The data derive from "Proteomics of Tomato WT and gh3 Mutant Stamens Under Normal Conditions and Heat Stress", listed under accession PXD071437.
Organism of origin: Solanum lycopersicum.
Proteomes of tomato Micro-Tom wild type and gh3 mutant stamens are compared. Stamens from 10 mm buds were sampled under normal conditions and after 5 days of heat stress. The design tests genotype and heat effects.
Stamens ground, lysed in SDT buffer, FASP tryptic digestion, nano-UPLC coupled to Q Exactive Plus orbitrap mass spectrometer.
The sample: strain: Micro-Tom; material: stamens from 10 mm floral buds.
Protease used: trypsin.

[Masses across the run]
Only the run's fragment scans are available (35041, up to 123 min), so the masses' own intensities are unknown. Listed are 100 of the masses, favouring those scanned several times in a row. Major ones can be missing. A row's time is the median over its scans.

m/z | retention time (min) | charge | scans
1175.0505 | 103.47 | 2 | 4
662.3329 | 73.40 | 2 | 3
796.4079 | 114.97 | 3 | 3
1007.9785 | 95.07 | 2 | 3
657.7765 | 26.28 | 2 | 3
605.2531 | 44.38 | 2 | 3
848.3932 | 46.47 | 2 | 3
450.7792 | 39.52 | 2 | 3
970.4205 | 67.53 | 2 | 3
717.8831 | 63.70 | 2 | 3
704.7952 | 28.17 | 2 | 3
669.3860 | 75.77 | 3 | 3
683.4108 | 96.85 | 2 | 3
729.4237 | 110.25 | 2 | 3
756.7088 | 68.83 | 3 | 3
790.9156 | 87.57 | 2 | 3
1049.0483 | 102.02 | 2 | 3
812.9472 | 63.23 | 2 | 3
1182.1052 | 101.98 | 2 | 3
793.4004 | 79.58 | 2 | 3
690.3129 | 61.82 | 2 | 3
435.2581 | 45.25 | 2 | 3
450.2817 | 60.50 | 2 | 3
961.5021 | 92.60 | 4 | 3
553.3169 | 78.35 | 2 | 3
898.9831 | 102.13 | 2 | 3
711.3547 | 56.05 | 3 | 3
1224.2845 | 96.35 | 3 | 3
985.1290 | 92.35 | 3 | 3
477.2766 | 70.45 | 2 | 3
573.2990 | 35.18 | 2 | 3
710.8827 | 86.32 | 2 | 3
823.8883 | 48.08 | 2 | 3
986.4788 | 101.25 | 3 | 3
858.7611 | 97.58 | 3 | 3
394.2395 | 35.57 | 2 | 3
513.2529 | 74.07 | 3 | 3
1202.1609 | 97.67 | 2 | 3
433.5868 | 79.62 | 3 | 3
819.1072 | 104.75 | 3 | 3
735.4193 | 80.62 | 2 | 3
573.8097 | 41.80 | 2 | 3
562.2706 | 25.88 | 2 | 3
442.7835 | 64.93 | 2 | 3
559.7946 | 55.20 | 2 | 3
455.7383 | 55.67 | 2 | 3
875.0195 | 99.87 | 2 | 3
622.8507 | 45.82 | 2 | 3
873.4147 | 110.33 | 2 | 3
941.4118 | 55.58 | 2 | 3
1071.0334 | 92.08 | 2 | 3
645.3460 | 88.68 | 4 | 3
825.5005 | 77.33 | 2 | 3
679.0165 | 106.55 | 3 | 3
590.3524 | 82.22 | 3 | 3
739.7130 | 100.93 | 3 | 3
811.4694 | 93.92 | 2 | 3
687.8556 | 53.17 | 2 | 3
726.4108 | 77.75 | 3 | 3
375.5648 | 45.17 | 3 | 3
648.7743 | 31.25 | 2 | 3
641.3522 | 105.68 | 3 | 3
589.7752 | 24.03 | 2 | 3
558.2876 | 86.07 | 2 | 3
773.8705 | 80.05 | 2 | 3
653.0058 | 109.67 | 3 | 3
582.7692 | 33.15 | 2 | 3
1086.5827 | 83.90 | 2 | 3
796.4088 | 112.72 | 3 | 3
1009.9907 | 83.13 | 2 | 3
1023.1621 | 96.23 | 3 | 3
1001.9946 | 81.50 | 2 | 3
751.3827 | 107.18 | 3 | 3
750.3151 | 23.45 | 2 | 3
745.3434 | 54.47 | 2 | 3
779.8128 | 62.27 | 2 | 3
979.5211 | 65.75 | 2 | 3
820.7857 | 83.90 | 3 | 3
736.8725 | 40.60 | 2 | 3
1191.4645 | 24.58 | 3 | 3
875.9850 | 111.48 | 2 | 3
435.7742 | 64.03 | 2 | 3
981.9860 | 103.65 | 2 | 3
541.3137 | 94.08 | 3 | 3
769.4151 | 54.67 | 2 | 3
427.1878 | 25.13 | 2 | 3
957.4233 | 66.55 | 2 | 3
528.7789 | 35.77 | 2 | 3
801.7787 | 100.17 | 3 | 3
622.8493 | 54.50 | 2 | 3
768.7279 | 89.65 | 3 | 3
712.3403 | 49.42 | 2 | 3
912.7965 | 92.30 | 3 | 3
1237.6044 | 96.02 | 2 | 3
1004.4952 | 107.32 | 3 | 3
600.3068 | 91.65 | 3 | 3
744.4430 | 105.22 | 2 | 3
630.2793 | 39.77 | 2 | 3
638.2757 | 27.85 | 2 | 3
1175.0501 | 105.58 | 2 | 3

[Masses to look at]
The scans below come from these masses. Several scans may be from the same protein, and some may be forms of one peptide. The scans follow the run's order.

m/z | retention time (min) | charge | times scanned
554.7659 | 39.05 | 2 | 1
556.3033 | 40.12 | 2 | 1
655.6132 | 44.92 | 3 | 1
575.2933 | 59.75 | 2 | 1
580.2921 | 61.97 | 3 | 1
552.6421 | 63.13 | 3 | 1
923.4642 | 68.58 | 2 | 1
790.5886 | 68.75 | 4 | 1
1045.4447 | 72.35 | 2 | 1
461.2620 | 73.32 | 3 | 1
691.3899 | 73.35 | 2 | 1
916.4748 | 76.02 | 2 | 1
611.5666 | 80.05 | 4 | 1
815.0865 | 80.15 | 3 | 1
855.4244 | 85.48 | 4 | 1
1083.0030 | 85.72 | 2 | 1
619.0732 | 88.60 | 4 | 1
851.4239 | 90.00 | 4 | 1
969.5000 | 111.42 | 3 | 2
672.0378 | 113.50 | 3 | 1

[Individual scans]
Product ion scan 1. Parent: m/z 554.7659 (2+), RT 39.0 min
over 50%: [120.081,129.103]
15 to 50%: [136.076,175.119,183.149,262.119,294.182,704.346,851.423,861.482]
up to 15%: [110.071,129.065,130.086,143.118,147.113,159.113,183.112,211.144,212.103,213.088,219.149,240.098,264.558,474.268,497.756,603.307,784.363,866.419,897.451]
Putative peptide: QEFTEEVAR
Posterior probability: 99%
From: non-specific serine/threonine protein kinase (LOC101243821, A0A3Q7EGC6)
Assigned peaks:
ion	m/z
Imm-F	120.081
y1	175.119
b2-H2O	240.098
y4	474.268
y5	603.307
y6	704.346
y7	851.423

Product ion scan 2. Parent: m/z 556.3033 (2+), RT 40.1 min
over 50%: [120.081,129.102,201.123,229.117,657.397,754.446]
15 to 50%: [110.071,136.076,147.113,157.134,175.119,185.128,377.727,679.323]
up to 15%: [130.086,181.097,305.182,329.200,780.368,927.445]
Putative peptide: VEEPPTVNVK
Posterior probability: 90%
From: Protein TIC 40, chloroplastic (LOC101251351, A0A3Q7JKM5)
Assigned peaks:
ion	m/z
y1-H2O	129.102
y1-NH3	130.086
y1	147.113
a2	201.123
b2	229.117
y6²⁺	329.200
y7²⁺	377.727
y6	657.397
y7	754.446

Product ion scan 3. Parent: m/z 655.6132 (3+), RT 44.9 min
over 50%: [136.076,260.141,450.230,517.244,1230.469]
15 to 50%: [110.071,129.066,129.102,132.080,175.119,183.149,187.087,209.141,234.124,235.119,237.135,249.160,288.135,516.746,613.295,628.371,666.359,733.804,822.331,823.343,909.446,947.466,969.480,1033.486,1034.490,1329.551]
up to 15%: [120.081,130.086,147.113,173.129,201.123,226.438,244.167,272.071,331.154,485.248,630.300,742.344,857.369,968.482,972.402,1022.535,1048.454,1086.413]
Putative peptide: TWNPHVEEDDEYSTSR
Posterior probability: 99%
From: Neprosin PEP catalytic domain-containing protein (LOC101254164, K4DAG5)
Assigned peaks:
ion	m/z
Imm-H	110.071
Imm-Y	136.076
y1	175.119
HV-CO internal	209.141
PH internal	235.119
HV internal	237.135
a2	260.141
b2	288.135
y4	450.230
y5	613.295
y12²⁺	733.804
y6	742.344
y7	857.369
y8	972.402
y10	1230.469
y11	1329.551

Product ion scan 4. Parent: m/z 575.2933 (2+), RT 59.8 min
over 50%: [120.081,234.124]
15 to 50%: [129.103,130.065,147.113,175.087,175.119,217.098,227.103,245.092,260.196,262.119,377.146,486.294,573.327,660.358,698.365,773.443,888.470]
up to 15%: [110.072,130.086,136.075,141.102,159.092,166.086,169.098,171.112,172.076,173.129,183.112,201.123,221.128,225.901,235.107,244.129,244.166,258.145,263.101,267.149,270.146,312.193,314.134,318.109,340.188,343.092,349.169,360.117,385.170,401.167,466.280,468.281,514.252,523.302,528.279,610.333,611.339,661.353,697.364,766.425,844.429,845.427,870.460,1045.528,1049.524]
Putative peptide: NFDLSSPEIK
Posterior probability: 99%
From: Protein TIC 40, chloroplastic (LOC101251351, A0A3Q7JKM5)
Assigned peaks:
ion	m/z
Imm-F	120.081
y1-H2O	129.103
y1-NH3	130.086
y1	147.113
LS-CO internal	173.129
LS-H2O internal	183.112
LS internal	201.123
PE internal	227.103
a2	234.124
b2-NH3	245.092
y2	260.196
b2	262.119
SPE internal	314.134
PEI internal	340.188
b3-NH3	360.117
b3	377.146
SSPE internal	401.167
y4-H2O	468.281
y4	486.294
y5	573.327
y6	660.358
y7	773.443
y8-H2O	870.460
y8	888.470

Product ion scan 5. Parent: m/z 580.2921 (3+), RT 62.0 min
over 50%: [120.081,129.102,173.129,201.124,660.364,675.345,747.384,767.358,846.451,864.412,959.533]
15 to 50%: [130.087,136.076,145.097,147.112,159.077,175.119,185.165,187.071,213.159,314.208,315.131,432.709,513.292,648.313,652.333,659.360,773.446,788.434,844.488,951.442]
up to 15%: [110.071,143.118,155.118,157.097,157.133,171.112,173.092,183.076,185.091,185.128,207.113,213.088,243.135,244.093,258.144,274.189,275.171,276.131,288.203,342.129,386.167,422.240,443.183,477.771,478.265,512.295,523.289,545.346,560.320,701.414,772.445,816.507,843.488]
Putative peptide: KNAFVDISPDETFQK
Posterior probability: 99%
From: Protein TIC 40, chloroplastic (LOC101251351, A0A3Q7JKM5)
Assigned peaks:
ion	m/z
Imm-F	120.081
y1-H2O	129.102
y1-NH3	130.087
y1	147.112
y2-NH3	258.144
y2	275.171
PDE internal	342.129
y3	422.240
y7²⁺	432.709
y4	523.289
b5	560.320
y5	652.333
b6	675.345
y6	767.358
b7	788.434
y7	864.412
y8	951.442

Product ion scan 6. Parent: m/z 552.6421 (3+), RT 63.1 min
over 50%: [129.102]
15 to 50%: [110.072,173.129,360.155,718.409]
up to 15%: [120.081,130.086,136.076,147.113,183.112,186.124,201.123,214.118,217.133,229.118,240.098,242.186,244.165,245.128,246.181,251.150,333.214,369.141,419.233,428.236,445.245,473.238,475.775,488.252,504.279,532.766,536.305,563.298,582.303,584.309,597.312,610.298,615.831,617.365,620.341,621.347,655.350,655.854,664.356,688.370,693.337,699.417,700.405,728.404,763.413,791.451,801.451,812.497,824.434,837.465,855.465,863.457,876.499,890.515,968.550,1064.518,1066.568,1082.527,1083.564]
Putative peptide: SLKPFDLHTIGNSVK
Posterior probability: 99%
From: a variant or close relative of pyruvate dehydrogenase (acetyl-transferring) (LOC101268205, A0A3Q7HJL9)
Assigned peaks:
ion	m/z
Imm-H	110.072
Imm-F	120.081
y1-H2O	129.102
y1-NH3	130.086
y1	147.113
a2	173.129
b2-H2O	183.112
b2	201.123
PF-CO internal	217.133
DL internal	229.118
LK internal	242.186
PF internal	245.128
y2	246.181
LH internal	251.150
y3	333.214
PFD internal	360.155
y8-H2O²⁺	419.233
y8²⁺	428.236
PFDL internal	473.238
y9-H2O²⁺	475.775
KPFD internal	488.252
y5	504.279
PFDLH internal	610.298
y11²⁺	615.831
y6	617.365
y12-H2O²⁺	655.350
y12-H2O²⁺ iso1	655.854
y12²⁺	664.356
b6	688.370
y7-H2O	700.405
y7	718.409
y13²⁺	728.404
b7	801.451
y8-H2O	837.465
y8	855.465
y9	968.550
y10-NH3	1066.568
y10	1083.564

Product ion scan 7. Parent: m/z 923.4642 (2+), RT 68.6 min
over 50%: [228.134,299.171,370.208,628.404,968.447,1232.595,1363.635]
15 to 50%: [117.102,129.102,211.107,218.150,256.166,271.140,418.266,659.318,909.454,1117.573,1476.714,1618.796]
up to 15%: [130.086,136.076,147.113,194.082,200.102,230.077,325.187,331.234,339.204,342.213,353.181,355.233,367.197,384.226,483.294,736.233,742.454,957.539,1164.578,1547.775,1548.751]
Putative peptide: VQAAIMDC[Carbamidomethyl]SQNPLSIAK
Posterior probability: 99%
From: Protein TIC 40, chloroplastic (LOC101251351, A0A3Q7JKM5)
Assigned peaks:
ion	m/z
y1-H2O	129.102
y1-NH3	130.086
y1	147.113
QA internal	200.102
b2-NH3	211.107
y2	218.150
b2	228.134
AAI internal	256.166
QAA internal	271.140
b3	299.171
NPL internal	325.187
y3	331.234
a4	342.213
b4-NH3	353.181
b4	370.208
QAAI internal	384.226
y4	418.266
b5	483.294
y6	628.404
y7	742.454
y9	957.539
y10	1117.573
y11	1232.595
y12	1363.635
y13	1476.714
y15	1618.796

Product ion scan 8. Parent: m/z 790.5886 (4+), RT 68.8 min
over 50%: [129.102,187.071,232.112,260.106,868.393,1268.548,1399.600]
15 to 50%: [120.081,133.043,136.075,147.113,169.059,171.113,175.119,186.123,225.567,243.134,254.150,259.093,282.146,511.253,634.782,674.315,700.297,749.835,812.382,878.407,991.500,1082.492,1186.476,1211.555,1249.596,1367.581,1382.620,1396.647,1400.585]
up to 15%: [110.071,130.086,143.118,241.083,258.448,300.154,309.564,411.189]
Putative peptide: EGLEEEMDRDPTVC[Carbamidomethyl]VMGEDVGHYGGSYK
Posterior probability: 90%
From: pyruvate dehydrogenase (acetyl-transferring) (LOC101268205, A0A3Q7HJL9)
Assigned peaks:
ion	m/z
Imm-H	110.071
y1-H2O	129.102
y1-NH3	130.086
Imm-C(cam)	133.043
Imm-Y	136.075
GL-CO internal	143.118
y1	147.113
b2-H2O	169.059
GL internal	171.113
b2	187.071
VC[Carbamidomethyl]-CO internal	232.112
EE-H2O internal	241.083
LE internal	243.134
EE internal	259.093
VC[Carbamidomethyl] internal	260.106
b3-H2O	282.146
b3	300.154
b4-H2O	411.189
y5	511.253
y12²⁺	634.782
y6	674.315
y13²⁺	700.297
y14²⁺	749.835
y8	868.393
y10	1082.492
b10-H2O	1186.476
y12	1268.548
y13	1399.600

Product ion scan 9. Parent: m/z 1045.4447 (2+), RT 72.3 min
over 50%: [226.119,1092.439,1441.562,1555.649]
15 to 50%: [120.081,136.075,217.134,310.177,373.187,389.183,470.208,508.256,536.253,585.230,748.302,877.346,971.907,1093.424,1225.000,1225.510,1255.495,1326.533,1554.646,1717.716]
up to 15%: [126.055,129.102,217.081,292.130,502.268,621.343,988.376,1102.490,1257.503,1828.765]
Putative peptide: FPQYIDAYSQEYDC[Carbamidomethyl]YK
Posterior probability: 99%
From: Neprosin PEP catalytic domain-containing protein (LOC101254164, K4DAG5)
Assigned peaks:
ion	m/z
Imm-F	120.081
y1-H2O	129.102
Imm-Y	136.075
a2	217.134
PQ internal	226.119
QY internal	292.130
y2	310.177
b3	373.187
PQY internal	389.183
y3	470.208
PQYI internal	502.268
a4	508.256
b4	536.253
y4	585.230
y5	748.302
y6	877.346
y15²⁺	971.907
y7-NH3	988.376
y8	1092.439
y9	1255.495
y10	1326.533
y11	1441.562
y12	1554.646
y12 iso1	1555.649
y13	1717.716
y14-NH3	1828.765

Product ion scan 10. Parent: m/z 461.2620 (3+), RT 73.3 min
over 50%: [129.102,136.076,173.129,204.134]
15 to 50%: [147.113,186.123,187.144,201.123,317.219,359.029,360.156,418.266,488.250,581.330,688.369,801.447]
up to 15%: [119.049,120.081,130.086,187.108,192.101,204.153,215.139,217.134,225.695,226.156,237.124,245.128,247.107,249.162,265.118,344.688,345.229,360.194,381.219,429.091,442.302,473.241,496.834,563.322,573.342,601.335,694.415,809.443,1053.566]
Putative peptide: SLKPFDLYTIGK
Posterior probability: 99%
From: pyruvate dehydrogenase (acetyl-transferring) (LOC101268205, A0A3Q7HJL9)
Assigned peaks:
ion	m/z
Imm-F	120.081
y1-H2O	129.102
y1-NH3	130.086
Imm-Y	136.076
y1	147.113
a2	173.129
y2-H2O	186.123
y2-NH3	187.108
TI-CO internal	187.144
b2	201.123
y2	204.134
TI internal	215.139
PF-CO internal	217.134
KP internal	226.156
YT-CO internal	237.124
PF internal	245.128
YT-H2O internal	247.107
YT internal	265.118
y3	317.219
b6²⁺	344.688
PFD internal	360.156
y4	418.266
PFDL internal	473.241
KPFD internal	488.250
y5-H2O	563.322
b5	573.342
y5	581.330
b6	688.369
y6	694.415
b7	801.447
y7	809.443
y9	1053.566

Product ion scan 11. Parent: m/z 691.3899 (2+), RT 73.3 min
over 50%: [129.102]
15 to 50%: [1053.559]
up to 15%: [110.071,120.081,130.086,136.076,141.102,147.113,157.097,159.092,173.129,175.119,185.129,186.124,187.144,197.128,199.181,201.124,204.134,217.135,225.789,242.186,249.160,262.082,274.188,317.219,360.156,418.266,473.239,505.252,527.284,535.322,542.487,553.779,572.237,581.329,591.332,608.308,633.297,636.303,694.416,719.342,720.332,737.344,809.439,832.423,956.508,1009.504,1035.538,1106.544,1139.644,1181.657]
The same neutral mass as scan 10, at another charge and at about the same time. Shared peaks include scan 10's y1, y2, y3, y4, y5, y6, y7 and y9.
Putative peptide: SLKPFDLYTIGK
Posterior probability: 99%
From: pyruvate dehydrogenase (acetyl-transferring) (LOC101268205, A0A3Q7HJL9)
Assigned peaks:
ion	m/z
Imm-F	120.081
y1-H2O	129.102
y1-NH3	130.086
Imm-Y	136.076
y1	147.113
a2	173.129
y2-H2O	186.124
b2	201.124
y2	204.134
y3	317.219
PFD internal	360.156
y4	418.266
PFDL internal	473.239
y9²⁺	527.284
y5	581.329
y10²⁺	591.332
PFDLY internal	636.303
y6	694.416
y7	809.439
y8	956.508
y9	1053.559
y10	1181.657

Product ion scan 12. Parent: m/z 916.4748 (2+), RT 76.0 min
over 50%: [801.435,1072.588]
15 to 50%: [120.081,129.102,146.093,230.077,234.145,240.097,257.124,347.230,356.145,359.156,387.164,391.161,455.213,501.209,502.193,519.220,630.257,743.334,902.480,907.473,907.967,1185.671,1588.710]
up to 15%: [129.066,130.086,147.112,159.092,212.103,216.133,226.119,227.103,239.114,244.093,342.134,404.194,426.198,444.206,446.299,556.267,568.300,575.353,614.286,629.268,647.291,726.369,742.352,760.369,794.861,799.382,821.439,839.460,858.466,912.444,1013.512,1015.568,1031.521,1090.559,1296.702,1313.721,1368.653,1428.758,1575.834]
Putative peptide: QQFDQIGLTPEEVISK
Posterior probability: 99%
From: Protein TIC 40, chloroplastic (LOC101251351, A0A3Q7JKM5)
Assigned peaks:
ion	m/z
Imm-F	120.081
y1-H2O	129.102
y1-NH3	130.086
y1	147.112
y2-H2O	216.133
PE internal	227.103
y2	234.145
b2-H2O	239.114
b2-NH3	240.097
DQ internal	244.093
b2	257.124
y3	347.230
PEE internal	356.145
b3-NH3	387.164
QFD internal	391.161
b3	404.194
y4	446.299
PEEV internal	455.213
b4-H2O	501.209
b4-NH3	502.193
b4	519.220
PEEVI internal	568.300
b5-H2O	629.268
b5-NH3	630.257
b6-H2O	742.352
b6-NH3	743.334
b6	760.369
b7-H2O	799.382
y7	801.435
y8	902.480
parent-H2O²⁺	907.473
parent-NH3²⁺	907.967
b9-H2O	1013.512
y9	1015.568
b9	1031.521
y10	1072.588
y11	1185.671
y12-NH3	1296.702
y12	1313.721
b12-H2O	1368.653
y13	1428.758
y14	1575.834

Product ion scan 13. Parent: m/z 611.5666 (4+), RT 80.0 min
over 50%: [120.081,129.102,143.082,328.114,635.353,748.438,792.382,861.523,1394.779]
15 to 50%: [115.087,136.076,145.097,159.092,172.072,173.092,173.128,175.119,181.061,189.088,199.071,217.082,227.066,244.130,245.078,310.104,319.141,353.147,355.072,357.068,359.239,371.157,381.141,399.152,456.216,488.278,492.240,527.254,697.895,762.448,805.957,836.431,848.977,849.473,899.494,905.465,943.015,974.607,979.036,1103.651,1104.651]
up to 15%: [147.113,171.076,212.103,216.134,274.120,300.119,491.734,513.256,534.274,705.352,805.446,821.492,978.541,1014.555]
Putative peptide: EDTAAASTSSKPGHELLLFEALR
Posterior probability: 99%
From: a variant or close relative of pyruvate dehydrogenase (acetyl-transferring) (LOC101268205, A0A3Q7HJL9)
Assigned peaks:
ion	m/z
AA-CO internal	115.087
Imm-F	120.081
AA internal	143.082
TA-CO internal	145.097
ST-H2O internal	171.076
TA internal	173.092
y1	175.119
ST internal	189.088
SK internal	216.134
a2	217.082
b2-H2O	227.066
TAA internal	244.130
b2	245.078
b3-H2O	328.114
y3	359.239
b4-H2O	399.152
y4	488.278
y5	635.353
y12²⁺	697.895
y6	748.438
y14²⁺	805.446
y15²⁺	848.977
y15²⁺ iso1	849.473
y7	861.523
y16²⁺	899.494
y17²⁺	943.015
y8	974.607
y18²⁺	978.541
y9	1103.651
y9 iso1	1104.651
y12	1394.779

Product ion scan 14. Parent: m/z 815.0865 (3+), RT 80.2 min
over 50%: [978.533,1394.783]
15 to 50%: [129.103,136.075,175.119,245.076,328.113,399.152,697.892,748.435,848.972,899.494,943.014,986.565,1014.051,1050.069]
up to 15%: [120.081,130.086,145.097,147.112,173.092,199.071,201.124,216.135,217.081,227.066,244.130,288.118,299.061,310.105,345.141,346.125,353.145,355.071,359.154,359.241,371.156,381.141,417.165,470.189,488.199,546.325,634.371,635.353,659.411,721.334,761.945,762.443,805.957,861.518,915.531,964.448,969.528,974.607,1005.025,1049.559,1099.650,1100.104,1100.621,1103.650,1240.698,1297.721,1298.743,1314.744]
Same neutral mass as scan 13, at another charge and at about the same time. Shared peaks include scan 13's y8, y9, y12, y12²⁺, y15²⁺, y16²⁺, y17²⁺ and y18²⁺.
Putative peptide: EDTAAASTSSKPGHELLLFEALR
Posterior probability: 99%
From: a variant or close relative of pyruvate dehydrogenase (acetyl-transferring) (LOC101268205, A0A3Q7HJL9)
Assigned peaks:
ion	m/z
Imm-F	120.081
TA-CO internal	145.097
TA internal	173.092
y1	175.119
SK internal	216.135
a2	217.081
b2-H2O	227.066
TAA internal	244.130
b2	245.076
DTA internal	288.118
b3-H2O	328.113
b3	346.125
DTAA internal	359.154
y3	359.241
b4-H2O	399.152
b4	417.165
b5-H2O	470.189
b5	488.199
y5	635.353
y12²⁺	697.892
y6	748.435
y13²⁺	761.945
y13²⁺ iso1	762.443
y15²⁺	848.972
y7	861.518
y16²⁺	899.494
y17²⁺	943.014
y18-H2O²⁺	969.528
y8	974.607
y18²⁺	978.533
y19²⁺	1014.051
y20²⁺	1049.559
y21²⁺	1100.104
y9	1103.650
y10	1240.698
y11	1297.721
y12	1394.783

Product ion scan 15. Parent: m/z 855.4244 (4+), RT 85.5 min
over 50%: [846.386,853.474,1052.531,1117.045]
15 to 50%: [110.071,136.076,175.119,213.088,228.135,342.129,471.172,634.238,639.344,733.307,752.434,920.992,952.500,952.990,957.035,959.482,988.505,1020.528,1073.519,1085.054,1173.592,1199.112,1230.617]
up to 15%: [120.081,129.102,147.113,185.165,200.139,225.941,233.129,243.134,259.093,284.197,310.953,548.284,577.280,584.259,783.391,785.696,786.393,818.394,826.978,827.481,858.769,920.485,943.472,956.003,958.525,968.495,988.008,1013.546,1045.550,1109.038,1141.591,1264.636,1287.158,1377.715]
Putative peptide: IPDEEYVLNLEEAEM[Oxidation]VRPGEHVTILTYSR
Posterior probability: 90%
From: pyruvate dehydrogenase (acetyl-transferring) (LOC101268205, A0A3Q7HJL9)
Assigned peaks:
ion	m/z
Imm-H	110.071
Imm-Y	136.076
y1	175.119
LN-CO internal	200.139
PD internal	213.088
LN internal	228.135
LE internal	243.134
EE internal	259.093
PDE internal	342.129
PDEE internal	471.172
b5	584.259
PDEEY internal	634.238
y5	639.344
PDEEYV internal	733.307
y6	752.434
a7	818.394
b7	846.386
y7	853.474
y16-CH4SO²⁺	920.485
y16-CH4SO²⁺ iso1	920.992
y16²⁺	952.500
y17-CH4SO²⁺	956.003
b8	959.482
y17²⁺	988.008
y17²⁺ iso1	988.505
y18-CH4SO²⁺	1020.528
y18²⁺	1052.531
b9	1073.519
y19-CH4SO²⁺	1085.054
y19²⁺	1117.045
y20-CH4SO²⁺	1141.591
y20²⁺	1173.592
y21²⁺	1230.617
y22²⁺	1287.158

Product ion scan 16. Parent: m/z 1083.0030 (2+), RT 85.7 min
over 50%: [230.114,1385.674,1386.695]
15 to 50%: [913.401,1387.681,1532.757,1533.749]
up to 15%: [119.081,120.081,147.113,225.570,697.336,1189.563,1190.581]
Putative peptide: TQMGSGAFPVYISENTGFMK
Posterior probability: 90%
From: Neprosin PEP catalytic domain-containing protein (LOC101254164, K4DAG5)
Assigned peaks:
ion	m/z
Imm-F	120.081
y1	147.113
b2	230.114
y6	697.336
y8	913.401
y10	1189.563
y12	1385.674
y13	1532.757
y13 iso1	1533.749

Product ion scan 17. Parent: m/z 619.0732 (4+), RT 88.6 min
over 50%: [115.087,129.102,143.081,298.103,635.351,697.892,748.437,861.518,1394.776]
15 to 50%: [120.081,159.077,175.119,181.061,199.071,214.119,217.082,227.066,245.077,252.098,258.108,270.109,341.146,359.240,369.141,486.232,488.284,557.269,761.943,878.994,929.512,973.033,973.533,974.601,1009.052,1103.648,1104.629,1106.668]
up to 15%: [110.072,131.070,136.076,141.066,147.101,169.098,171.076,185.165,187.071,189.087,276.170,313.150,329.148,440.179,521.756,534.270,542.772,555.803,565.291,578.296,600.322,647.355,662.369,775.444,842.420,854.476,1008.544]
Putative peptide: EDAAAASTSFKPGHELLLFEALR
Posterior probability: 99%
From: pyruvate dehydrogenase (acetyl-transferring) (LOC101268205, A0A3Q7HJL9)
Assigned peaks:
ion	m/z
Imm-H	110.072
AA-CO internal	115.087
Imm-F	120.081
AS-H2O internal	141.066
AA internal	143.081
AS internal	159.077
ST-H2O internal	171.076
y1	175.119
DA internal	187.071
ST internal	189.087
AAA internal	214.119
a2	217.082
b2-H2O	227.066
b2	245.077
DAA internal	258.108
FK internal	276.170
b3-H2O	298.103
DAAA internal	329.148
y3	359.240
b4-H2O	369.141
b5-H2O	440.179
y4	488.284
PGHEL internal	534.270
y5	635.351
PGHELL internal	647.355
y12²⁺	697.892
y6	748.437
y13²⁺	761.943
y7	861.518
y15²⁺	878.994
y16²⁺	929.512
y17²⁺	973.033
y17²⁺ iso1	973.533
y8	974.601
y18²⁺	1008.544
y9	1103.648
y12	1394.776

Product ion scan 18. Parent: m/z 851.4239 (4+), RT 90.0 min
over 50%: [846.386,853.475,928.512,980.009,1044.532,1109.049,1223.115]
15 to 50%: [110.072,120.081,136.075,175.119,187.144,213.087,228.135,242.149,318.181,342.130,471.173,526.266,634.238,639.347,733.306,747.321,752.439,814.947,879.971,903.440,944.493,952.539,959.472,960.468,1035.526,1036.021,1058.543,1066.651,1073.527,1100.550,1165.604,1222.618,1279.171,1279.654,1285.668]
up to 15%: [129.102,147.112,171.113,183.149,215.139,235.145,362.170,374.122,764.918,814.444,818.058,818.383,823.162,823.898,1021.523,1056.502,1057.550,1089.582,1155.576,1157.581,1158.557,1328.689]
Relative to scan 15, this peptide measures about 16.00 Da lighter. The peaks in common include scan 15's b7, b8, b9, y1, y5, y6 and y7. Moved by the same mass, divided by the ion's charge: that scan's y16²⁺ to 944.493, y17²⁺ to 980.009, y18²⁺ to 1044.532, y19²⁺ to 1109.049, y20²⁺ to 1165.604.
Putative peptide: IPDEEYVLNLEEAEMVRPGEHVTILTYSR
Posterior probability: 99%
From: pyruvate dehydrogenase (acetyl-transferring) (LOC101268205, A0A3Q7HJL9)
Assigned peaks:
ion	m/z
Imm-H	110.072
Imm-Y	136.075
y1	175.119
a2	183.149
TI-CO internal	187.144
PD internal	213.087
TI internal	215.139
LN internal	228.135
PDE internal	342.130
DEE internal	374.122
PDEE internal	471.173
y4	526.266
PDEEY internal	634.238
y5	639.347
PDEEYV internal	733.306
b6	747.321
y6	752.439
y13²⁺	764.918
y14²⁺	814.444
y28⁴⁺	823.162
b7	846.386
y7	853.475
y15²⁺	879.971
y16²⁺	944.493
y8	952.539
b8	959.472
y17²⁺	980.009
y18-H2O²⁺	1035.526
y18-NH3²⁺	1036.021
y18²⁺	1044.532
b9-NH3	1056.502
b9	1073.527
y19-NH3²⁺	1100.550
y19²⁺	1109.049
y20²⁺	1165.604
y21²⁺	1222.618
y21²⁺ iso1	1223.115
y22²⁺	1279.171
y23²⁺	1328.689
Likely co-fragmented peptide: AVFVDLEPTVIDEVR (2+), giving b2 171.113, b3 318.181, y8 928.512, y9 1057.550, y11 1285.668

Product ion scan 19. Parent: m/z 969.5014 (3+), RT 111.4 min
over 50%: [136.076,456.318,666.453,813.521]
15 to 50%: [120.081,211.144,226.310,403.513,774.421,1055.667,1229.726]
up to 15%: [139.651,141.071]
Putative peptide: SGVC[Carbamidomethyl]STPMEVTSSQLISSEIFPLPLVK
Posterior probability: 60%
From: Uncharacterized protein (A0A3Q7GUN6), if the peptide is right
Assigned peaks:
ion	m/z
Imm-F	120.081
PL internal	211.144
y4	456.318
y6	666.453
y7	813.521
y9	1055.667
y11	1229.726

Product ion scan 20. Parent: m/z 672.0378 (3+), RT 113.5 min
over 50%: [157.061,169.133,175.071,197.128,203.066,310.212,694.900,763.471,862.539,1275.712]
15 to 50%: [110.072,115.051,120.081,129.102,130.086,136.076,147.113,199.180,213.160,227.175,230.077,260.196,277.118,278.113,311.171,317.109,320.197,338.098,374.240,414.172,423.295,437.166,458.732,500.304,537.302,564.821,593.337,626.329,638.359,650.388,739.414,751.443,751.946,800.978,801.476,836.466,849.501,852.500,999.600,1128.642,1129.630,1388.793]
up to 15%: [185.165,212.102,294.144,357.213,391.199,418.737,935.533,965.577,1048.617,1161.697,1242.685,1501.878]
Putative peptide: SDNPVILFEHVLLYNLK
Posterior probability: 99%
From: pyruvate dehydrogenase (acetyl-transferring) (LOC101268205, A0A3Q7HJL9)
Assigned peaks:
ion	m/z
Imm-H	110.072
Imm-F	120.081
y1-H2O	129.102
y1-NH3	130.086
Imm-Y	136.076
y1	147.113
PV-CO internal	169.133
a2	175.071
VI-CO internal	185.165
PV internal	197.128
IL-CO internal	199.180
b2	203.066
NP internal	212.102
VI internal	213.160
IL internal	227.175
DN internal	230.077
y2	260.196
FE internal	277.118
YN internal	278.113
PVI internal	310.212
NPV internal	311.171
b3	317.109
y3-NH3	357.213
y3	374.240
LYN internal	391.199
PVIL internal	423.295
y8²⁺	500.304
y4	537.302
y9²⁺	564.821
b11²⁺	626.329
y10²⁺	638.359
y5	650.388
y11²⁺	694.900
y12²⁺	751.443
y12²⁺ iso1	751.946
y6	763.471
y13²⁺	800.978
y13²⁺ iso1	801.476
y14²⁺	849.501
y7	862.539
y8	999.600
y9	1128.642
y10	1275.712
y11	1388.793
y12	1501.878

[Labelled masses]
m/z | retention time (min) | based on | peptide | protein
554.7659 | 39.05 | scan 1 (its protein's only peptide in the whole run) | QEFTEEVAR | non-specific serine/threonine protein kinase (A0A3Q7EGC6) (rests on one peptide)
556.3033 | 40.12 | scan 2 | VEEPPTVNVK | Protein TIC 40, chloroplastic (A0A3Q7JKM5)
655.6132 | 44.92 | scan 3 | TWNPHVEEDDEYSTSR | Neprosin PEP catalytic domain-containing protein (K4DAG5)
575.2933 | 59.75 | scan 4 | NFDLSSPEIK | Protein TIC 40, chloroplastic (A0A3Q7JKM5)
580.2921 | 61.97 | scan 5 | KNAFVDISPDETFQK | Protein TIC 40, chloroplastic (A0A3Q7JKM5)
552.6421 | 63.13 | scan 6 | SLKPFDLHTIGNSVK | a variant or close relative of pyruvate dehydrogenase (acetyl-transferring) (A0A3Q7HJL9)
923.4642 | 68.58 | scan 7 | VQAAIMDC[Carbamidomethyl]SQNPLSIAK | Protein TIC 40, chloroplastic (A0A3Q7JKM5)
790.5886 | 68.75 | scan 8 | EGLEEEMDRDPTVC[Carbamidomethyl]VMGEDVGHYGGSYK | pyruvate dehydrogenase (acetyl-transferring) (A0A3Q7HJL9)
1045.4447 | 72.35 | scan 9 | FPQYIDAYSQEYDC[Carbamidomethyl]YK | Neprosin PEP catalytic domain-containing protein (K4DAG5)
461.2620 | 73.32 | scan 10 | SLKPFDLYTIGK | pyruvate dehydrogenase (acetyl-transferring) (A0A3Q7HJL9)
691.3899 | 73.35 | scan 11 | SLKPFDLYTIGK | pyruvate dehydrogenase (acetyl-transferring) (A0A3Q7HJL9)
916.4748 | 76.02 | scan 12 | QQFDQIGLTPEEVISK | Protein TIC 40, chloroplastic (A0A3Q7JKM5)
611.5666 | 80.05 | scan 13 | EDTAAASTSSKPGHELLLFEALR | a variant or close relative of pyruvate dehydrogenase (acetyl-transferring) (A0A3Q7HJL9)
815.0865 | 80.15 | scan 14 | EDTAAASTSSKPGHELLLFEALR | a variant or close relative of pyruvate dehydrogenase (acetyl-transferring) (A0A3Q7HJL9)
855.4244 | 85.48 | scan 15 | IPDEEYVLNLEEAEM[Oxidation]VRPGEHVTILTYSR | pyruvate dehydrogenase (acetyl-transferring) (A0A3Q7HJL9)
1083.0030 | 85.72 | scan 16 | TQMGSGAFPVYISENTGFMK | Neprosin PEP catalytic domain-containing protein (K4DAG5)
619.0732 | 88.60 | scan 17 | EDAAAASTSFKPGHELLLFEALR | pyruvate dehydrogenase (acetyl-transferring) (A0A3Q7HJL9)
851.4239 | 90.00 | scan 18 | IPDEEYVLNLEEAEMVRPGEHVTILTYSR | pyruvate dehydrogenase (acetyl-transferring) (A0A3Q7HJL9)
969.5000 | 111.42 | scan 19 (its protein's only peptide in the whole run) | SGVC[Carbamidomethyl]STPMEVTSSQLISSEIFPLPLVK (uncertain) | Uncharacterized protein (A0A3Q7GUN6), if the peptide is right (rests on one peptide)
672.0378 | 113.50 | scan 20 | SDNPVILFEHVLLYNLK | pyruvate dehydrogenase (acetyl-transferring) (A0A3Q7HJL9)

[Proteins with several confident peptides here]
- Scans 2, 4, 5, 7 and 12: 5 peptides of Protein TIC 40, chloroplastic (LOC101251351, A0A3Q7JKM5). These scans cover residues 210-219, 230-244, 361-386 and 402-418 of its 443 residues.
- Scans 3, 9 and 16: 3 peptides of Neprosin PEP catalytic domain-containing protein (LOC101254164, K4DAG5). These scans cover residues 161-176, 317-336 and 349-364 of its 389 residues.
- Scans 6, 8, 10, 11, 13, 14, 15, 17, 18 and 20: 7 peptides of pyruvate dehydrogenase (acetyl-transferring) (LOC101268205, A0A3Q7HJL9) or of its close relatives.